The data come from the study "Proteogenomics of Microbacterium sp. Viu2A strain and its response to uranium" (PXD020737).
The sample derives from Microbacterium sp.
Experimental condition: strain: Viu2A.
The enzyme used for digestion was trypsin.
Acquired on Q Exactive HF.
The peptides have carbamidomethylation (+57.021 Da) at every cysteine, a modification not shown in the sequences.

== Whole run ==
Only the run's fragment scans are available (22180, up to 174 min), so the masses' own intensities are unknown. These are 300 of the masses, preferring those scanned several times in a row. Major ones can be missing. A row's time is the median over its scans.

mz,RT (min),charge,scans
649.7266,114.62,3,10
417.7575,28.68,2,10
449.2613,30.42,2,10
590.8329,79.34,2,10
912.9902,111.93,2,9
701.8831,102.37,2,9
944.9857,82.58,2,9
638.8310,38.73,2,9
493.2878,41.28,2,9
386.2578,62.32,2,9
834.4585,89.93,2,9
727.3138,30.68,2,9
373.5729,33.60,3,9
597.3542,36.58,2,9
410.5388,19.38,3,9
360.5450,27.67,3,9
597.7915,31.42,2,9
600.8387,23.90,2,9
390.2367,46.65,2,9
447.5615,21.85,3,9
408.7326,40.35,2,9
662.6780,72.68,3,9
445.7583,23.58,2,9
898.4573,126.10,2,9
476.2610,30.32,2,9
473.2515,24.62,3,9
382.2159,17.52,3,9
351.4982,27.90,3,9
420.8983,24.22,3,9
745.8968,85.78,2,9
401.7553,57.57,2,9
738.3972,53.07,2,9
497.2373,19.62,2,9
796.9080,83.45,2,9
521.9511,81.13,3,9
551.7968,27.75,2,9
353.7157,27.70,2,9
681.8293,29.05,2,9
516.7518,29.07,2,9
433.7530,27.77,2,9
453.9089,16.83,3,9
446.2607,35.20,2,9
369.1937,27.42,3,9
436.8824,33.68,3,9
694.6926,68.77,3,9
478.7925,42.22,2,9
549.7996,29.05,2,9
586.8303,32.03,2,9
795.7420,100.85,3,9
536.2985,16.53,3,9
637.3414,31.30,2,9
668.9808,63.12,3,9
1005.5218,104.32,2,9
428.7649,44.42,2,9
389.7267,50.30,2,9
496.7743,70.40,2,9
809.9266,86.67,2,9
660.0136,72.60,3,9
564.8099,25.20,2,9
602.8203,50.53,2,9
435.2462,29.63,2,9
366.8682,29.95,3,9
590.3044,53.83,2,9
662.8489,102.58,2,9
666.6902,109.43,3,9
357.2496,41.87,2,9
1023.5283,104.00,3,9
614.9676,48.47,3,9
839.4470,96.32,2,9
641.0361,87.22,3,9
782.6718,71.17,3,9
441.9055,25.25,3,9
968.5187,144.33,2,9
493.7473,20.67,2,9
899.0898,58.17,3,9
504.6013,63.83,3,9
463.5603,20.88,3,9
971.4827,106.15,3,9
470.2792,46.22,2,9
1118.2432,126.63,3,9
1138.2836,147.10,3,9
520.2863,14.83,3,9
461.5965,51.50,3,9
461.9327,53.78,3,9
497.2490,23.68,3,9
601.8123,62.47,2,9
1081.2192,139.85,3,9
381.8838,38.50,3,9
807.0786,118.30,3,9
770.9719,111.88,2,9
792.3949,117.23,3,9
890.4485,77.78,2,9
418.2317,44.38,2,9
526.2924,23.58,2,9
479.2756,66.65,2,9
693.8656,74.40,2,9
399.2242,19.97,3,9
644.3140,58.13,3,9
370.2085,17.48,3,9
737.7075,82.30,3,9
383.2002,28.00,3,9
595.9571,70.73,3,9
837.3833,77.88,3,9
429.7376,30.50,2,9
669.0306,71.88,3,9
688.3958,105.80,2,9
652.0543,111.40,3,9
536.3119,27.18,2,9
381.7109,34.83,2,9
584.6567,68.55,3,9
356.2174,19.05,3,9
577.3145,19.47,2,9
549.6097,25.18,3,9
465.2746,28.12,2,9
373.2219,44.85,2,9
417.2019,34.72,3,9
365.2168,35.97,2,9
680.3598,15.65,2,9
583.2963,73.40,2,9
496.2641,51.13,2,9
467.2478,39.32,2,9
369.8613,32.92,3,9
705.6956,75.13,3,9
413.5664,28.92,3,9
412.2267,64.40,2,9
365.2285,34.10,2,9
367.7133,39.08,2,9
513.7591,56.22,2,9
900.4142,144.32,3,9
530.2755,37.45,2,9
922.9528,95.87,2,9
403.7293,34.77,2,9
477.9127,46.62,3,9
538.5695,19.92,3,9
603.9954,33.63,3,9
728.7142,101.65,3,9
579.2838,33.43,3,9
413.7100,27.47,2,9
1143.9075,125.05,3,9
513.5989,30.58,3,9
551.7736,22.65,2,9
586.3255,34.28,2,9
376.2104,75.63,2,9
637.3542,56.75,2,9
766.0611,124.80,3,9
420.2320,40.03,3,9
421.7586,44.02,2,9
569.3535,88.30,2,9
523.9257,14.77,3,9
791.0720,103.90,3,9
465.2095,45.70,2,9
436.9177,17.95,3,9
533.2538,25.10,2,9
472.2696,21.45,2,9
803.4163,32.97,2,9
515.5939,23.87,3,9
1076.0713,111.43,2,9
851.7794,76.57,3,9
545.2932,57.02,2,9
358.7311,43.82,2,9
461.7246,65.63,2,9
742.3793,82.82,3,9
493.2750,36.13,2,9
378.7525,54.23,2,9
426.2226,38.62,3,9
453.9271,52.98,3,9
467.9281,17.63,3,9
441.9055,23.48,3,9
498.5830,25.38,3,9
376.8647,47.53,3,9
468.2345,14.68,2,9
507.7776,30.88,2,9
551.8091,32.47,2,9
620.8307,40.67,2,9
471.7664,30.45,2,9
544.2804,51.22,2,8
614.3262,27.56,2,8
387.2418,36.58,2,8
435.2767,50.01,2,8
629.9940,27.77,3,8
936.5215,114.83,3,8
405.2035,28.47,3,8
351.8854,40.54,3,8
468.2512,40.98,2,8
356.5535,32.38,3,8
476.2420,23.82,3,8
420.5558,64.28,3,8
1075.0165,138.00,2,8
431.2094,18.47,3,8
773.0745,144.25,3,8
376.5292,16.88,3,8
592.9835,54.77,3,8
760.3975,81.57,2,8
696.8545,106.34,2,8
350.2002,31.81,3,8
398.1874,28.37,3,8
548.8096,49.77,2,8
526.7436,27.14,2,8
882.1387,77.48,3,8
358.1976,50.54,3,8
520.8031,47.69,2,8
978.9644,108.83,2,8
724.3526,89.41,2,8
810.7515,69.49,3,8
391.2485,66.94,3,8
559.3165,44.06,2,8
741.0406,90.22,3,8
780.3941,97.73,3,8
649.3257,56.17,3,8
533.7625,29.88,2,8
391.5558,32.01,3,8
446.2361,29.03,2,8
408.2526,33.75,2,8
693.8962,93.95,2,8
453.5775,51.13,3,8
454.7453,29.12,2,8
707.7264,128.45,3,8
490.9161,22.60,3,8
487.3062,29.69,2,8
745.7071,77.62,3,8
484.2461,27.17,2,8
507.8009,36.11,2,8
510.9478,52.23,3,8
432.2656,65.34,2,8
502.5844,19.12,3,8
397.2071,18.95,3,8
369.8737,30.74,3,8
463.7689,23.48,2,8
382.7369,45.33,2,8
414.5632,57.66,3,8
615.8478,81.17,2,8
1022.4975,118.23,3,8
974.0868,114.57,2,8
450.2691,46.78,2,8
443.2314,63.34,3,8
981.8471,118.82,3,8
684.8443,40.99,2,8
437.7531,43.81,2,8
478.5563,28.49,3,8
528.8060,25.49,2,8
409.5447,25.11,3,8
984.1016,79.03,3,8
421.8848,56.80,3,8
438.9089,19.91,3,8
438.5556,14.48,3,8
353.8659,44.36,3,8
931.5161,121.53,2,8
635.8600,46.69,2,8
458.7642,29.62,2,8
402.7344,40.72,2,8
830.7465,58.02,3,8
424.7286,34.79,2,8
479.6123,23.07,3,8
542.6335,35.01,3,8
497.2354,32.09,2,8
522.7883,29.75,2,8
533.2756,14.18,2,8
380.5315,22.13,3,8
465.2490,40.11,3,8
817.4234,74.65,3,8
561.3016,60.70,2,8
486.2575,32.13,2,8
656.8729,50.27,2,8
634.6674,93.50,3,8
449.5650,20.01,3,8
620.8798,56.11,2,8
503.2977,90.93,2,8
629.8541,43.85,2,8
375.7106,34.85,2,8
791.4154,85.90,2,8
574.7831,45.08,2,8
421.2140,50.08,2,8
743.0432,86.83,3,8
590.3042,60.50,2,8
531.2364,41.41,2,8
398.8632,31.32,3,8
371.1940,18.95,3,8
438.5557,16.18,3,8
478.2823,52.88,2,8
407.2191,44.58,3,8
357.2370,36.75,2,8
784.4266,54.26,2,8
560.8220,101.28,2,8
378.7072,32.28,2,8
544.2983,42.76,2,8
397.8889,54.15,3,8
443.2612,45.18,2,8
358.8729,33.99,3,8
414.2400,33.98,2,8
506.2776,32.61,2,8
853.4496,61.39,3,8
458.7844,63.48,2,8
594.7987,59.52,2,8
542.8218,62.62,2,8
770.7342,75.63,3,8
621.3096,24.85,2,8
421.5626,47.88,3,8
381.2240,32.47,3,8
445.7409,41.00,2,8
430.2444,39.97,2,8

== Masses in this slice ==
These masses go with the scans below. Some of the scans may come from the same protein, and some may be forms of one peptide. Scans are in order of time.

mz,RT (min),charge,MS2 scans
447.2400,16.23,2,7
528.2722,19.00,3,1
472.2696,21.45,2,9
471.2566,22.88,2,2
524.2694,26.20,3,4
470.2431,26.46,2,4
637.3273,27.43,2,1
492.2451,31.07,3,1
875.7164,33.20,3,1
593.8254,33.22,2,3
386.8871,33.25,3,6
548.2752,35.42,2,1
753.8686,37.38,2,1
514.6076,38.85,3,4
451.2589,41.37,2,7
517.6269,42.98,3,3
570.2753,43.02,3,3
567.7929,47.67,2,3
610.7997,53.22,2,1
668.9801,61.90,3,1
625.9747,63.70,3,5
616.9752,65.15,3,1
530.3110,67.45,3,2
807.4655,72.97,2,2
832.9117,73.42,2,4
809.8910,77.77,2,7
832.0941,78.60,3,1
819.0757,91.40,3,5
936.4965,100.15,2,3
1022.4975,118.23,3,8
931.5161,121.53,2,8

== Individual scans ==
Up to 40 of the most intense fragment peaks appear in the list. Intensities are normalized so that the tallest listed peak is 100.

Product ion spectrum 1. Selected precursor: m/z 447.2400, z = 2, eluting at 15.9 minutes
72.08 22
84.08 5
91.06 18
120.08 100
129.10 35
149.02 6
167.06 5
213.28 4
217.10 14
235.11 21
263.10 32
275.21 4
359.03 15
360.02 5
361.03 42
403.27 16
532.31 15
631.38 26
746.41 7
Fragment matches: 72.08 is immonium V, 84.08 is immonium K-NH3, 120.08 is immonium F, 129.10 is y1-H2O, 235.11 is a2, 263.10 is b2, 275.21 is y2, 403.27 is y4, 532.31 is y5, 631.38 is y6, 746.41 is y7
Rank 1: FDVEGAKK (very strong)

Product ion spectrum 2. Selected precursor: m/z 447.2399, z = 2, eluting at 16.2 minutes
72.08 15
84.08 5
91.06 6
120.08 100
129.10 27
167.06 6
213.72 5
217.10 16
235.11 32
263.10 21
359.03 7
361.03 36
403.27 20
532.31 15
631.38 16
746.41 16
The same precursor as scan 1 and at about the same time. Shared peaks include scan 1's b2, y4, y5, y6 and y7.
Fragment matches: 72.08 is immonium V, 84.08 is immonium K-NH3, 120.08 is immonium F, 129.10 is y1-H2O, 235.11 is a2, 263.10 is b2, 403.27 is y4, 532.31 is y5, 631.38 is y6, 746.41 is y7
Rank 1: FDVEGAKK (very strong)

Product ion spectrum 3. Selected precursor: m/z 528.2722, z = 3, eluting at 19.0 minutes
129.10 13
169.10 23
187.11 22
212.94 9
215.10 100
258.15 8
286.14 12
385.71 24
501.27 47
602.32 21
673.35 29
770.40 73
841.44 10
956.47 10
Fragment matches: 258.15 is b3, 673.35 is b8, 770.40 is b9
Rank 1: VTGGTVASPGDYRFR (weak)
Looks chimeric with: VDAPATPEQK, 2+, precursor 528.27. Ions: 215.10 is b2, 286.14 is b3, 501.27 is y4, 602.32 is y5, 841.44 is y8, 956.47 is y9

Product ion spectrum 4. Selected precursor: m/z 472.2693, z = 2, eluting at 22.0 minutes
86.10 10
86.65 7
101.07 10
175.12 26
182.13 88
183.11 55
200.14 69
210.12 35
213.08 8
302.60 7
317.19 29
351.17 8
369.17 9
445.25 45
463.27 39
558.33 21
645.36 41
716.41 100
Fragment matches: 86.10 is immonium L/I, 101.07 is a1, 175.12 is y1, 200.14 is a2, 210.12 is b2-H2O, 317.19 is y3, 369.17 is b4-NH3, 445.25 is y4, 463.27 is precursor-H2O²⁺, 558.33 is y5, 645.36 is y6, 716.41 is y7
Rank 1: QVASIQAAR (very strong)

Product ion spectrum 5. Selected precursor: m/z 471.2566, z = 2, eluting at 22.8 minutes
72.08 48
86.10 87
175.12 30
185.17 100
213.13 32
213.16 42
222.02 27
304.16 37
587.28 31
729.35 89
Fragment matches: 72.08 is immonium V, 86.10 is immonium L/I, 175.12 is y1, 185.17 is a2, 213.16 is b2, 304.16 is y2, 587.28 is y5, 729.35 is y7
Rank 1: VIAAPADER (very strong)

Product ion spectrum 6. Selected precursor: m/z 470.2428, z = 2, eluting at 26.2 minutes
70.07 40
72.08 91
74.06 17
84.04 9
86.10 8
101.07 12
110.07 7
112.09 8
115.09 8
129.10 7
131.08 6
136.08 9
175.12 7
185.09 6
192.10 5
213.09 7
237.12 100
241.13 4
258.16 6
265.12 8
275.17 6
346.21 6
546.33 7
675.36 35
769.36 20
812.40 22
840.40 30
Fragment matches: 74.06 is a1, 84.04 is immonium E-H2O, 86.10 is immonium L/I, 129.10 is y1-H2O, 136.08 is immonium Y, 237.12 is a2, 265.12 is b2, 275.17 is y3, 346.21 is y4, 546.33 is y6, 675.36 is y7
Rank 1: TYESIAGAK (very strong)

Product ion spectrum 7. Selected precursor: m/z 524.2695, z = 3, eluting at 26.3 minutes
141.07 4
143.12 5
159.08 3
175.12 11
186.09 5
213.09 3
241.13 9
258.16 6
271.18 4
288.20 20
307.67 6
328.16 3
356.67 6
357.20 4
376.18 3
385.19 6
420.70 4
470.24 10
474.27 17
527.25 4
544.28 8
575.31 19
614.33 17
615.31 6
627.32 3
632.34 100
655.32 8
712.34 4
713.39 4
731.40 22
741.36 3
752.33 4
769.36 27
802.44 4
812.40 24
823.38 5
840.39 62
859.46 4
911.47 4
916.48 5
Fragment matches: 141.07 is internal GT-H2O, 159.08 is internal GT, 175.12 is y1, 186.09 is internal GQ, 213.09 is internal PD, 241.13 is b2-NH3, 258.16 is b2, 271.18 is y2-NH3, 288.20 is y2, 307.67 is y6-H2O²⁺, 328.16 is b6²⁺, 356.67 is b7²⁺, 357.20 is y7-H2O²⁺, 376.18 is b8-H2O²⁺, 385.19 is b8²⁺, 420.70 is b9²⁺, 470.24 is b4, 474.27 is y4, 527.25 is b5, 575.31 is y5, 614.33 is y6-H2O, 615.31 is y6-NH3, 627.32 is a6, 632.34 is y6, 655.32 is b6, 712.34 is b7, 713.39 is y7-H2O, 731.40 is y7, 741.36 is a8, 752.33 is b8-NH3, 769.36 is b8, 802.44 is y8, 812.40 is a9, 823.38 is b9-NH3, 840.39 is b9, 859.46 is y9, 916.48 is y10
Rank 1: TRPDGQGGAVGTGELR (very strong)

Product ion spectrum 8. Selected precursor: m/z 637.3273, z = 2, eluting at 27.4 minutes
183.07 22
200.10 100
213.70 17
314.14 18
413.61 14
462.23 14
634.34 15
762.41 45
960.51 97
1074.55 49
Fragment matches: 183.07 is b2-NH3, 200.10 is b2, 314.14 is b3, 634.34 is y6, 762.41 is y8, 960.51 is y10, 1074.55 is y11
Rank 1: AQNPTGASLTASR (strong)

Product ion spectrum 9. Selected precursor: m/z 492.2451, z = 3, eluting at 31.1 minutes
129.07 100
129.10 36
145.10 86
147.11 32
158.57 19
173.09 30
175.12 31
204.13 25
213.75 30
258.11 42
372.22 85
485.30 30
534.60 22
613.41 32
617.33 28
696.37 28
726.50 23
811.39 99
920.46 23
Fragment matches: none made
Rank 1: unassigned

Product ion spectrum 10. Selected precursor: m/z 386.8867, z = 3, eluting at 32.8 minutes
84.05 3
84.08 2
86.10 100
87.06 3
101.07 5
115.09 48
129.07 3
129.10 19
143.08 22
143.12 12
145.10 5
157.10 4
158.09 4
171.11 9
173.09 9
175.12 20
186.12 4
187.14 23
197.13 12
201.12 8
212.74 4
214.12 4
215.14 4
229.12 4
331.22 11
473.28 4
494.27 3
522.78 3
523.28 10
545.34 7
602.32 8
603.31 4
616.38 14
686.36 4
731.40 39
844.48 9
Fragment matches: 84.05 is immonium E-H2O, 84.08 is immonium K-NH3, 86.10 is immonium L/I, 115.09 is a2, 129.10 is y1-H2O, 143.08 is b2, 145.10 is internal AT-CO, 173.09 is internal AT, 186.12 is a3, 187.14 is internal TI-CO, 197.13 is internal TI-H2O, 201.12 is internal ID-CO, 214.12 is b3, 215.14 is internal TI, 229.12 is internal ID, 473.28 is y8²⁺, 545.34 is y4, 616.38 is y5, 731.40 is y6, 844.48 is y7
Rank 1: AAATIDALREK (very strong)

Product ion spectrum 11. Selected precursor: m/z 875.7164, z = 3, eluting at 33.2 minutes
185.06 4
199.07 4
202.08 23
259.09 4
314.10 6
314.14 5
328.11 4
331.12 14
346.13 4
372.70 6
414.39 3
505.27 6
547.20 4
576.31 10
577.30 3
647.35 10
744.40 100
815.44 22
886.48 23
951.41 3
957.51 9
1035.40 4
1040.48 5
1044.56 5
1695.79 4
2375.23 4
Fragment matches: 185.06 is b2-NH3, 202.08 is b2, 259.09 is internal EE, 314.10 is b3-NH3, 314.14 is internal ESP, 328.11 is internal EES-H2O, 331.12 is b3, 346.13 is internal EES, 372.70 is y8²⁺, 505.27 is y5, 547.20 is b5, 576.31 is y6, 647.35 is y7, 744.40 is y8, 815.44 is y9, 886.48 is y10, 957.51 is y11
Rank 1: SNEESPESAPHDDDASAAAPAASATAR (strong)

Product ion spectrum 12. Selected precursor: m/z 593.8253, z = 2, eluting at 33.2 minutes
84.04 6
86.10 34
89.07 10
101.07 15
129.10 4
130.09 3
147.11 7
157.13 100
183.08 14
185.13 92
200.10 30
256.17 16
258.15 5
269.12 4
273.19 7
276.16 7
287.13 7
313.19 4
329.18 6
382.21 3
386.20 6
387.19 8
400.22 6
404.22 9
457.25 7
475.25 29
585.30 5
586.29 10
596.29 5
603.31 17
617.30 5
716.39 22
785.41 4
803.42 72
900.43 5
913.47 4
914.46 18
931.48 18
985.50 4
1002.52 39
Fragment matches: 84.04 is immonium E-H2O, 86.10 is immonium L/I, 101.07 is immonium Q, 129.10 is y1-H2O, 130.09 is y1-NH3, 147.11 is y1, 157.13 is a2, 185.13 is b2, 200.10 is internal AQ, 256.17 is b3, 258.15 is y2-H2O, 269.12 is internal AQS-H2O, 276.16 is y2, 287.13 is internal AQS, 313.19 is internal LAQ, 329.18 is internal QSL, 386.20 is y3-H2O, 387.19 is y3-NH3, 400.22 is internal LAQS, 404.22 is y3, 475.25 is y4, 585.30 is y5-H2O, 586.29 is y5-NH3, 603.31 is y5, 716.39 is y6, 785.41 is y7-H2O, 803.42 is y7, 913.47 is y8-H2O, 914.46 is y8-NH3, 931.48 is y8, 985.50 is y9-NH3, 1002.52 is y9
Rank 1: ALAQSLQAQEK (very strong)

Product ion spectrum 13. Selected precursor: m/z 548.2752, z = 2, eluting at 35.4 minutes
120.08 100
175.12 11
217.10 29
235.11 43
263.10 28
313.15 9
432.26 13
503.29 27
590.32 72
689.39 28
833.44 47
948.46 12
Fragment matches: 120.08 is immonium F, 175.12 is y1, 235.11 is a2, 263.10 is b2, 432.26 is y4, 503.29 is y5, 590.32 is y6, 689.39 is y7, 833.44 is y9, 948.46 is y10
Rank 1: FDGSVSAGTVR (very strong)

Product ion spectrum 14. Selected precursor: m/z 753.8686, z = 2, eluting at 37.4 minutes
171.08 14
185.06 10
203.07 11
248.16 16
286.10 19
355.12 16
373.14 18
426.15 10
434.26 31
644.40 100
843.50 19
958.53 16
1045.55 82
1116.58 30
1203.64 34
Fragment matches: 185.06 is b2-H2O, 203.07 is b2, 248.16 is y2, 286.10 is b3-H2O, 373.14 is b4-H2O, 434.26 is y4, 644.40 is y6, 843.50 is y8, 958.53 is y9, 1045.55 is y10, 1116.58 is y11, 1203.64 is y12
Rank 1: DSTSASDAQPISVTK (very strong)

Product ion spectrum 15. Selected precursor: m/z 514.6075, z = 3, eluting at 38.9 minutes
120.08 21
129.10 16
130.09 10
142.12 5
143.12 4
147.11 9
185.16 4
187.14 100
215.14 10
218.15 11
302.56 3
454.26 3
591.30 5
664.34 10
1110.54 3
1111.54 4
Fragment matches: 120.08 is immonium F, 129.10 is y1-H2O, 130.09 is y1-NH3, 147.11 is y1, 187.14 is a2, 215.14 is b2, 218.15 is y2, 454.26 is y8²⁺, 664.34 is y12²⁺
Rank 1: TIFGTDHRAPEVAK (strong)

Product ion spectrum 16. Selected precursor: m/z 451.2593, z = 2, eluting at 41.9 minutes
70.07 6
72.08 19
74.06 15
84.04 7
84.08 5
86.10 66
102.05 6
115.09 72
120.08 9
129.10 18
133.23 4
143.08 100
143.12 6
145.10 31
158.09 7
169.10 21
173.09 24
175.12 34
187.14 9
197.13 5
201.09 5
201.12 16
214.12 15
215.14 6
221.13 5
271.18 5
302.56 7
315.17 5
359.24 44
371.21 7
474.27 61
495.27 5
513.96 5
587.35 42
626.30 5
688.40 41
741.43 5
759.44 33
Against scan 10, this peptide measures about 257.13 Da lighter. Shared peaks include that scan's b2 and b3. Shifted by that mass: scan 10's y5 to 359.24 (y3 here), y6 to 474.27 (y4 here), y7 to 587.35 (y5 here).
Fragment matches: 74.06 is immonium T, 86.10 is immonium L/I, 115.09 is a2, 143.08 is b2, 145.10 is internal AT-CO, 158.09 is y1-NH3, 173.09 is internal AT, 175.12 is y1, 187.14 is internal TI-CO, 197.13 is internal TI-H2O, 214.12 is b3, 215.14 is internal TI, 271.18 is y2-NH3, 315.17 is b4, 359.24 is y3, 371.21 is y7-H2O²⁺, 474.27 is y4, 587.35 is y5, 688.40 is y6, 759.44 is y7
Rank 1: AAATIDALR (very strong)

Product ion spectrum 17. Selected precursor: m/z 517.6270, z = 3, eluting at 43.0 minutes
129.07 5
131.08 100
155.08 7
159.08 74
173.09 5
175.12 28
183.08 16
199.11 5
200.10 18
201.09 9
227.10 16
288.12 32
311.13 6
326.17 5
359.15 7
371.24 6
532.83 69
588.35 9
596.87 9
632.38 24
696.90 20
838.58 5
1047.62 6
Fragment matches: 131.08 is a2, 159.08 is b2, 173.09 is internal AE-CO, 175.12 is y1, 183.08 is internal AE-H2O, 199.11 is internal PE-CO, 200.10 is internal AQ, 201.09 is internal AE, 227.10 is internal PE, 288.12 is b3, 326.17 is internal PEV, 359.15 is b4, 371.24 is y3, 532.83 is y9²⁺, 588.35 is y10-NH3²⁺, 596.87 is y10²⁺, 632.38 is y11²⁺, 696.90 is y12²⁺, 1047.62 is y9-NH3
Rank 1: SAEAQPEVIVRPVR (strong)

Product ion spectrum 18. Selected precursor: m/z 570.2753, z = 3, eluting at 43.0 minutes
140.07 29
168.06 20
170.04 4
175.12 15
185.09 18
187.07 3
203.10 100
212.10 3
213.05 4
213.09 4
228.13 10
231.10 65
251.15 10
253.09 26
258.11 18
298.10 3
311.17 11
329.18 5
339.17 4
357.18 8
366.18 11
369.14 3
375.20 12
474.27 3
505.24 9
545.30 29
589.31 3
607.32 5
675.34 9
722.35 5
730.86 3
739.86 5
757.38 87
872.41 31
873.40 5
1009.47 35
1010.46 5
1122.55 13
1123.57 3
Fragment matches: 175.12 is y1, 187.07 is internal EG, 203.10 is a2, 213.09 is b2-H2O, 228.13 is internal GAV, 231.10 is b2, 251.15 is internal LH, 253.09 is internal HD, 258.11 is internal EGA, 357.18 is internal EGAV, 366.18 is internal LHD, 375.20 is y3, 474.27 is y4, 505.24 is y9²⁺, 545.30 is y5, 675.34 is y13²⁺, 730.86 is y14-H2O²⁺, 739.86 is y14²⁺, 757.38 is y7, 872.41 is y8, 1009.47 is y9, 1122.55 is y10
Rank 1: TEEGAVLHDPDAVAER (very strong)

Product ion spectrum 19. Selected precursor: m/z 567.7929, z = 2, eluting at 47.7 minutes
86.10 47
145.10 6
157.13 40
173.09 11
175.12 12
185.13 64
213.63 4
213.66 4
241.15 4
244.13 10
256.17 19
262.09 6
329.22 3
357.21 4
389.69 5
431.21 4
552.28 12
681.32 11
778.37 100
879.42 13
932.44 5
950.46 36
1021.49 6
Fragment matches: 86.10 is immonium L/I, 157.13 is a2, 175.12 is y1, 185.13 is b2, 932.44 is y8-H2O, 950.46 is y8, 1021.49 is y9
Rank 1: LALDLSM[Oxidation]AER (weak) or LADLVDDAFR (very weak)

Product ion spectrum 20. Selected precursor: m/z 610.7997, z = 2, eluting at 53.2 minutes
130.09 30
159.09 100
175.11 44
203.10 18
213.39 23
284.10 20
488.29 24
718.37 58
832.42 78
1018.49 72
Fragment matches: 159.09 is immonium W, 175.11 is a2, 203.10 is b2, 488.29 is y4, 718.37 is y6, 832.42 is y7, 1018.49 is y8
Rank 1: TTWNTEELAR (strong)

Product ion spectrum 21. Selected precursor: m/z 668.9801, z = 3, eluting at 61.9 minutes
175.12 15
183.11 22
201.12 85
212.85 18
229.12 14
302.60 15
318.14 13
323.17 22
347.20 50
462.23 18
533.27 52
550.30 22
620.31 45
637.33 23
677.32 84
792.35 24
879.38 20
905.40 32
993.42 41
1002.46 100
Fragment matches: 175.12 is y1, 201.12 is a2, 229.12 is b2, 323.17 is internal PPQ, 347.20 is y3, 462.23 is y4, 533.27 is y5, 550.30 is internal PPQLN, 620.31 is y6, 637.33 is internal PPQLNS, 677.32 is y7, 792.35 is y8, 879.38 is y9, 993.42 is y10
Rank 1: EVPPQLNSFNSDGSADTAR (very strong)

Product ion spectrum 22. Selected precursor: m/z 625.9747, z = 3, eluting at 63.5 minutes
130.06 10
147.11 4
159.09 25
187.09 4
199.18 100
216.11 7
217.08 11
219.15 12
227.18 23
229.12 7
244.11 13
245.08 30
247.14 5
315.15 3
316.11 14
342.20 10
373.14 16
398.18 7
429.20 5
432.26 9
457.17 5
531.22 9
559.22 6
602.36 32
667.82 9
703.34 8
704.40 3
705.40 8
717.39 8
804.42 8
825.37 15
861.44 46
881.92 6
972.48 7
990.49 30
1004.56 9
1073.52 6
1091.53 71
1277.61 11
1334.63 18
Fragment matches: 147.11 is y1, 159.09 is immonium W, 199.18 is a2, 216.11 is internal GW-CO, 217.08 is internal DE-CO, 227.18 is b2, 229.12 is internal LD, 244.11 is internal GW, 245.08 is internal DE, 315.15 is internal AGW, 316.11 is internal DEA, 342.20 is b3, 373.14 is internal DEAG, 429.20 is internal LDEA, 432.26 is y3, 602.36 is y5, 667.82 is y12²⁺, 703.34 is y13²⁺, 717.39 is y6, 804.42 is y7, 825.37 is y15²⁺, 861.44 is y8, 881.92 is y16²⁺, 972.48 is y9-H2O, 990.49 is y9, 1073.52 is y10-H2O, 1091.53 is y10, 1277.61 is y11, 1334.63 is y12
Rank 1: LLDEAGWTEGSDGIREK (very strong)

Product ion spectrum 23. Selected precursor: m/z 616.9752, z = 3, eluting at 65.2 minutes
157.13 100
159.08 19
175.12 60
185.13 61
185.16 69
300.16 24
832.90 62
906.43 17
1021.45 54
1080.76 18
Fragment matches: 157.13 is a2, 175.12 is y1, 185.13 is b2, 300.16 is b3, 832.90 is y15²⁺
Rank 1: LADAADITFVGRDEAER (weak)

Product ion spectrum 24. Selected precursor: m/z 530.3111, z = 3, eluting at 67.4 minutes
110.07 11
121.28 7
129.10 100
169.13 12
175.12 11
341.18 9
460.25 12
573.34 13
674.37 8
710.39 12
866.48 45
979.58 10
Fragment matches: 110.07 is immonium H, 175.12 is y1, 460.25 is y4, 573.34 is y5, 674.37 is y13²⁺, 710.39 is y6, 866.48 is y8, 979.58 is y9
Rank 1: LKDGPVIGVHLLGDR (very strong)

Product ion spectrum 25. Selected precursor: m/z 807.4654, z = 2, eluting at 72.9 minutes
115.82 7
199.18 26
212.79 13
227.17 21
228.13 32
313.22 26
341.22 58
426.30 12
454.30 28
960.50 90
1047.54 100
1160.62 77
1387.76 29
Fragment matches: 199.18 is a2, 227.17 is b2, 228.13 is internal VQ, 313.22 is a4, 341.22 is b4, 426.30 is a5, 454.30 is b5, 960.50 is y9, 1047.54 is y10, 1160.62 is y11, 1387.76 is y14
Rank 1: LIGGIISPTTGTVQTR (strong)

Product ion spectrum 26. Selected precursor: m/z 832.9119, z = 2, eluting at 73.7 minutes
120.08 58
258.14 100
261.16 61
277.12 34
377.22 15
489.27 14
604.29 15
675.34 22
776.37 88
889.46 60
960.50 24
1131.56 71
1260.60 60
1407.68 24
Fragment matches: 120.08 is immonium F, 258.14 is b3, 261.16 is y2, 277.12 is internal FE, 489.27 is y4, 604.29 is y5, 675.34 is y6, 776.37 is y7, 889.46 is y8, 960.50 is y9, 1131.56 is y11, 1260.60 is y12, 1407.68 is y13
Rank 1: SGIFEGNALTADEVNK (very strong)

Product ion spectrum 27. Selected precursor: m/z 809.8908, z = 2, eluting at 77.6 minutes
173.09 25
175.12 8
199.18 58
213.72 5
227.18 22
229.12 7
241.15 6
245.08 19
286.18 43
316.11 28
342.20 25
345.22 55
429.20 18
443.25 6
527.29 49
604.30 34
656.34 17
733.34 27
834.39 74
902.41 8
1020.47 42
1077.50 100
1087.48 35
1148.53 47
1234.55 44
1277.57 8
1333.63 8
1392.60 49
Compared with scan 22, this peptide measures about 257.14 Da lighter. The peaks in common include scan 22's b2 and b3. Shifted by that mass: scan 22's y3 to 175.12 (y1 here), y5 to 345.22 (y3 here), y8 to 604.30 (y6 here), y9 to 733.34 (y7 here), y10 to 834.39 (y8 here).
Fragment matches: 175.12 is y1, 199.18 is a2, 227.18 is b2, 229.12 is internal LD, 245.08 is internal DE, 316.11 is internal DEA, 342.20 is b3, 345.22 is y3, 429.20 is internal LDEA, 604.30 is y6, 733.34 is y7, 834.39 is y8, 1020.47 is y9, 1077.50 is y10, 1148.53 is y11, 1277.57 is y12, 1392.60 is y13
Rank 1: LLDEAGWTEGSDGIR (very strong)

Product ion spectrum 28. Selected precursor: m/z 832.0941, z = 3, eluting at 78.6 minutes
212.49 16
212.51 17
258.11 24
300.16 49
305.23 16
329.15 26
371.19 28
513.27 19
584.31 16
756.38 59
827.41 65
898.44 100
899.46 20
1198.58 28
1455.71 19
Fragment matches: 258.11 is internal ADA, 300.16 is b3, 329.15 is internal ADAA, 371.19 is b4, 513.27 is b6, 584.31 is b7, 756.38 is y8, 827.41 is y9, 898.44 is y10, 1198.58 is y13, 1455.71 is y16
Rank 1: LADAAAATIGLAGAESNVAAGAASTGHR (strong)

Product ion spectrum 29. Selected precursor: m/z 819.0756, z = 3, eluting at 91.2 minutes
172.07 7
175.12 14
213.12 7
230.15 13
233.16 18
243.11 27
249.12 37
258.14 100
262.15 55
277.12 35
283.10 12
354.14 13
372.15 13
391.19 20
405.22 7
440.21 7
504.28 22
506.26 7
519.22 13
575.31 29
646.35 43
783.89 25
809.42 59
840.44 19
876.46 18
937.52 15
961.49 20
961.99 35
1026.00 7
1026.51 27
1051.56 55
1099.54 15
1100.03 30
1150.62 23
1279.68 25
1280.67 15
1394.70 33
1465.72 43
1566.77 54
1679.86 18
Against scan 26, this peptide measures about 790.40 Da heavier. Recurring here: scan 26's b3. Shifted by that mass: scan 26's y2 to 1051.56 (y9 here), y4 to 1279.68 (y11 here), y5 to 1394.70 (y12 here), y6 to 1465.72 (y13 here), y7 to 1566.77 (y14 here).
Fragment matches: 172.07 is internal GN, 175.12 is y1, 230.15 is a3, 243.11 is internal GNA, 249.12 is internal FE-CO, 258.14 is b3, 262.15 is y2, 277.12 is internal FE, 372.15 is internal EGNA, 391.19 is y3, 405.22 is b4, 504.28 is y4, 575.31 is y5, 646.35 is y6, 783.89 is y14²⁺, 809.42 is y7, 840.44 is y15²⁺, 937.52 is y8, 961.49 is y18²⁺, 961.99 is y18²⁺ M+1, 1026.00 is y19²⁺, 1051.56 is y9, 1099.54 is y20²⁺, 1150.62 is y10, 1279.68 is y11, 1394.70 is y12, 1465.72 is y13, 1566.77 is y14, 1679.86 is y15
Rank 1: SGIFEGNALTADEVNKYAALESR (very strong)

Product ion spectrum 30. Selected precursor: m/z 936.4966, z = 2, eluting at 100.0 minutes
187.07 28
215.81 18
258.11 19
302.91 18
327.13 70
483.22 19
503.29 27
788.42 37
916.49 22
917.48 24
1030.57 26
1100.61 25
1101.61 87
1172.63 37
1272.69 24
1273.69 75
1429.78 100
Fragment matches: 187.07 is b2, 258.11 is b3, 327.13 is b4-H2O, 483.22 is b6-H2O, 503.29 is y5, 788.42 is y8, 916.49 is y9, 1100.61 is y11, 1272.69 is y13
Rank 1: DAASVGVTAALQGIDTAGVR (strong)

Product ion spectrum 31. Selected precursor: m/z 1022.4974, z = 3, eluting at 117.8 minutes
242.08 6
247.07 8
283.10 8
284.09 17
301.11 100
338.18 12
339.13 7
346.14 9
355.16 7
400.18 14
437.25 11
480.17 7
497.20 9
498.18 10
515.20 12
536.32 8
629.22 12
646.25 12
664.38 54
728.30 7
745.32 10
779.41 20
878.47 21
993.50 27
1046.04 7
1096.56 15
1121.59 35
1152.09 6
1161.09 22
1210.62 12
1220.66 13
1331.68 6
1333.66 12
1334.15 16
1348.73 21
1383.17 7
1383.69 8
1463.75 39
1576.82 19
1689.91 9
Fragment matches: 247.07 is internal DM, 283.10 is b3-H2O, 284.09 is b3-NH3, 301.11 is b3, 338.18 is y2, 346.14 is internal VDM, 400.18 is b4, 437.25 is y3, 497.20 is b5-H2O, 498.18 is b5-NH3, 515.20 is b5, 536.32 is y4, 629.22 is b6-NH3, 646.25 is b6, 664.38 is y6, 728.30 is b7-NH3, 745.32 is b7, 779.41 is y7, 878.47 is y8, 993.50 is y9, 1046.04 is y19²⁺, 1096.56 is y20²⁺, 1121.59 is y10, 1152.09 is y21-H2O²⁺, 1161.09 is y21²⁺, 1210.62 is y22²⁺, 1220.66 is y11, 1331.68 is y12-NH3, 1333.66 is y24²⁺, 1348.73 is y12, 1383.17 is y25²⁺, 1463.75 is y13, 1576.82 is y14, 1689.91 is y15
Rank 1: NGEVDMVETGSQELIDQVKDVDGAVVYR (very strong)

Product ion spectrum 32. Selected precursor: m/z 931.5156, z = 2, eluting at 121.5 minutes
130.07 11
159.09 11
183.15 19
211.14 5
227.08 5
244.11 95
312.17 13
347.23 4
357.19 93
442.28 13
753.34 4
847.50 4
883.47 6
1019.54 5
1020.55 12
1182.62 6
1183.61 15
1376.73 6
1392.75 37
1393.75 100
Fragment matches: 159.09 is immonium W, 183.15 is internal IP-CO, 211.14 is internal IP, 244.11 is b2, 347.23 is y3, 357.19 is b3, 1182.62 is y10, 1392.75 is y12
Rank 1: WGLIPLYNGPQIYTVK (strong)

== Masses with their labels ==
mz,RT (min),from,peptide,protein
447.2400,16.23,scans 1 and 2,FDVEGAKK,ABC transporter family substrate-binding protein (A0AAD4A024)
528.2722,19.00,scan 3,VTGGTVASPGDYRFR (uncertain),"Uncharacterized protein (A0A147EWG9), if the peptide is right"
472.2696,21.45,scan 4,QVASIQAAR,rplI
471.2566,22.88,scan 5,VIAAPADER,DUF917 domain-containing protein (A0A4Y4B5V3)
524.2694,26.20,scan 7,TRPDGQGGAVGTGELR,ferredoxin--NADP(+) reductase (A0AAJ5SKX8)
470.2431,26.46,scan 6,TYESIAGAK,leuA
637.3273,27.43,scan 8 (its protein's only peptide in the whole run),AQNPTGASLTASR,Aminotransferase class I/II-fold pyridoxal phosphate-dependent enzyme (A0AAD3X787) (rests on one peptide)
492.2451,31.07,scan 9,not assigned,-
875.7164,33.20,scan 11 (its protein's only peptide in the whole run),SNEESPESAPHDDDASAAAPAASATAR,AI-2E family transporter (A0ACD4B6A2) (rests on one peptide)
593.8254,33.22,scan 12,ALAQSLQAQEK,ABC transporter family substrate-binding protein (A0AAD4A024)
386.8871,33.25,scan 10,AAATIDALREK,rplJ
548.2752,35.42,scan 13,FDGSVSAGTVR,DUF917 domain-containing protein (A0A4Y4B5V3)
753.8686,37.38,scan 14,DSTSASDAQPISVTK,ABC transporter ATP-binding protein (A0AAJ5SHY4)
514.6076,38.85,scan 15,TIFGTDHRAPEVAK,gatB
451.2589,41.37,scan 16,AAATIDALR,rplJ
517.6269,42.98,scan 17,SAEAQPEVIVRPVR,GNAT family N-acetyltransferase (A0AAD3ZYN5)
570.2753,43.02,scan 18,TEEGAVLHDPDAVAER,pxpA
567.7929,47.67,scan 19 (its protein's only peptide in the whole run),LALDLSM[Oxidation]AER (uncertain),"FadR/GntR family transcriptional regulator (A0AAJ6AQI9), if the peptide is right (rests on one peptide)"
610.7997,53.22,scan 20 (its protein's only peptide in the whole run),TTWNTEELAR,DUF2255 family protein (A0AAD3X5R1) (rests on one peptide)
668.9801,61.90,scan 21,EVPPQLNSFNSDGSADTAR,ABC transporter family substrate-binding protein (A0AAD4A024)
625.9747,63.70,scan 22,LLDEAGWTEGSDGIREK,ABC transporter family substrate-binding protein (A0AAD4A024)
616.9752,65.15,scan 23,LADAADITFVGRDEAER (uncertain),"Sugar kinase (A0A4Y4B770), if the peptide is right"
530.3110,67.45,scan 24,LKDGPVIGVHLLGDR,pdhD
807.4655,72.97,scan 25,LIGGIISPTTGTVQTR,ABC transporter ATP-binding protein (A0AAJ5SHY4)
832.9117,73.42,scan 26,SGIFEGNALTADEVNK,rplJ
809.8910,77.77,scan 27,LLDEAGWTEGSDGIR,ABC transporter family substrate-binding protein (A0AAD4A024)
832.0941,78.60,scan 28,LADAAAATIGLAGAESNVAAGAASTGHR,Sugar kinase (A0A4Y4B770)
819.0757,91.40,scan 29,SGIFEGNALTADEVNKYAALESR,rplJ
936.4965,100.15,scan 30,DAASVGVTAALQGIDTAGVR,pdhD
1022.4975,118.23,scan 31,NGEVDMVETGSQELIDQVKDVDGAVVYR,ABC transporter family substrate-binding protein (A0AAD4A024)
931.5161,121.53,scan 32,WGLIPLYNGPQIYTVK,ABC transporter family substrate-binding protein (A0AAD4A024)

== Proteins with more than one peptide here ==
- Scans 1, 2, 12, 21, 22, 27, 31 and 32: 7 peptides of ABC transporter family substrate-binding protein (F6W70_09620, A0AAD4A024, Microbacterium maritypicum). These scans cover residues 67-85, 275-302, 376-400, 420-430 and 525-540 of its 569 residues.
- Scans 5 and 13: 2 peptides of DUF917 domain-containing protein (MLI01_21200, A0A4Y4B5V3, Microbacterium maritypicum). These scans cover residues 319-327 and 351-361 of its 366 residues.
- Scans 10, 16, 26 and 29: 4 peptides of 50S ribosomal protein L10 (rplJ, A0ACD4B453, Microbacterium maritypicum). These scans cover residues 105-127 and 145-155 of its 162 residues.
- Scans 14 and 25: 2 peptides of ABC transporter ATP-binding protein (PWF71_10755, A0AAJ5SHY4, Microbacterium maritypicum). These scans cover residues 76-91 and 252-266 of its 403 residues.
- Scans 24 and 30: 2 peptides of Dihydrolipoyl dehydrogenase (pdhD, A0A4Y4B627, Microbacterium maritypicum). These scans cover residues 66-85 and 393-407 of its 457 residues.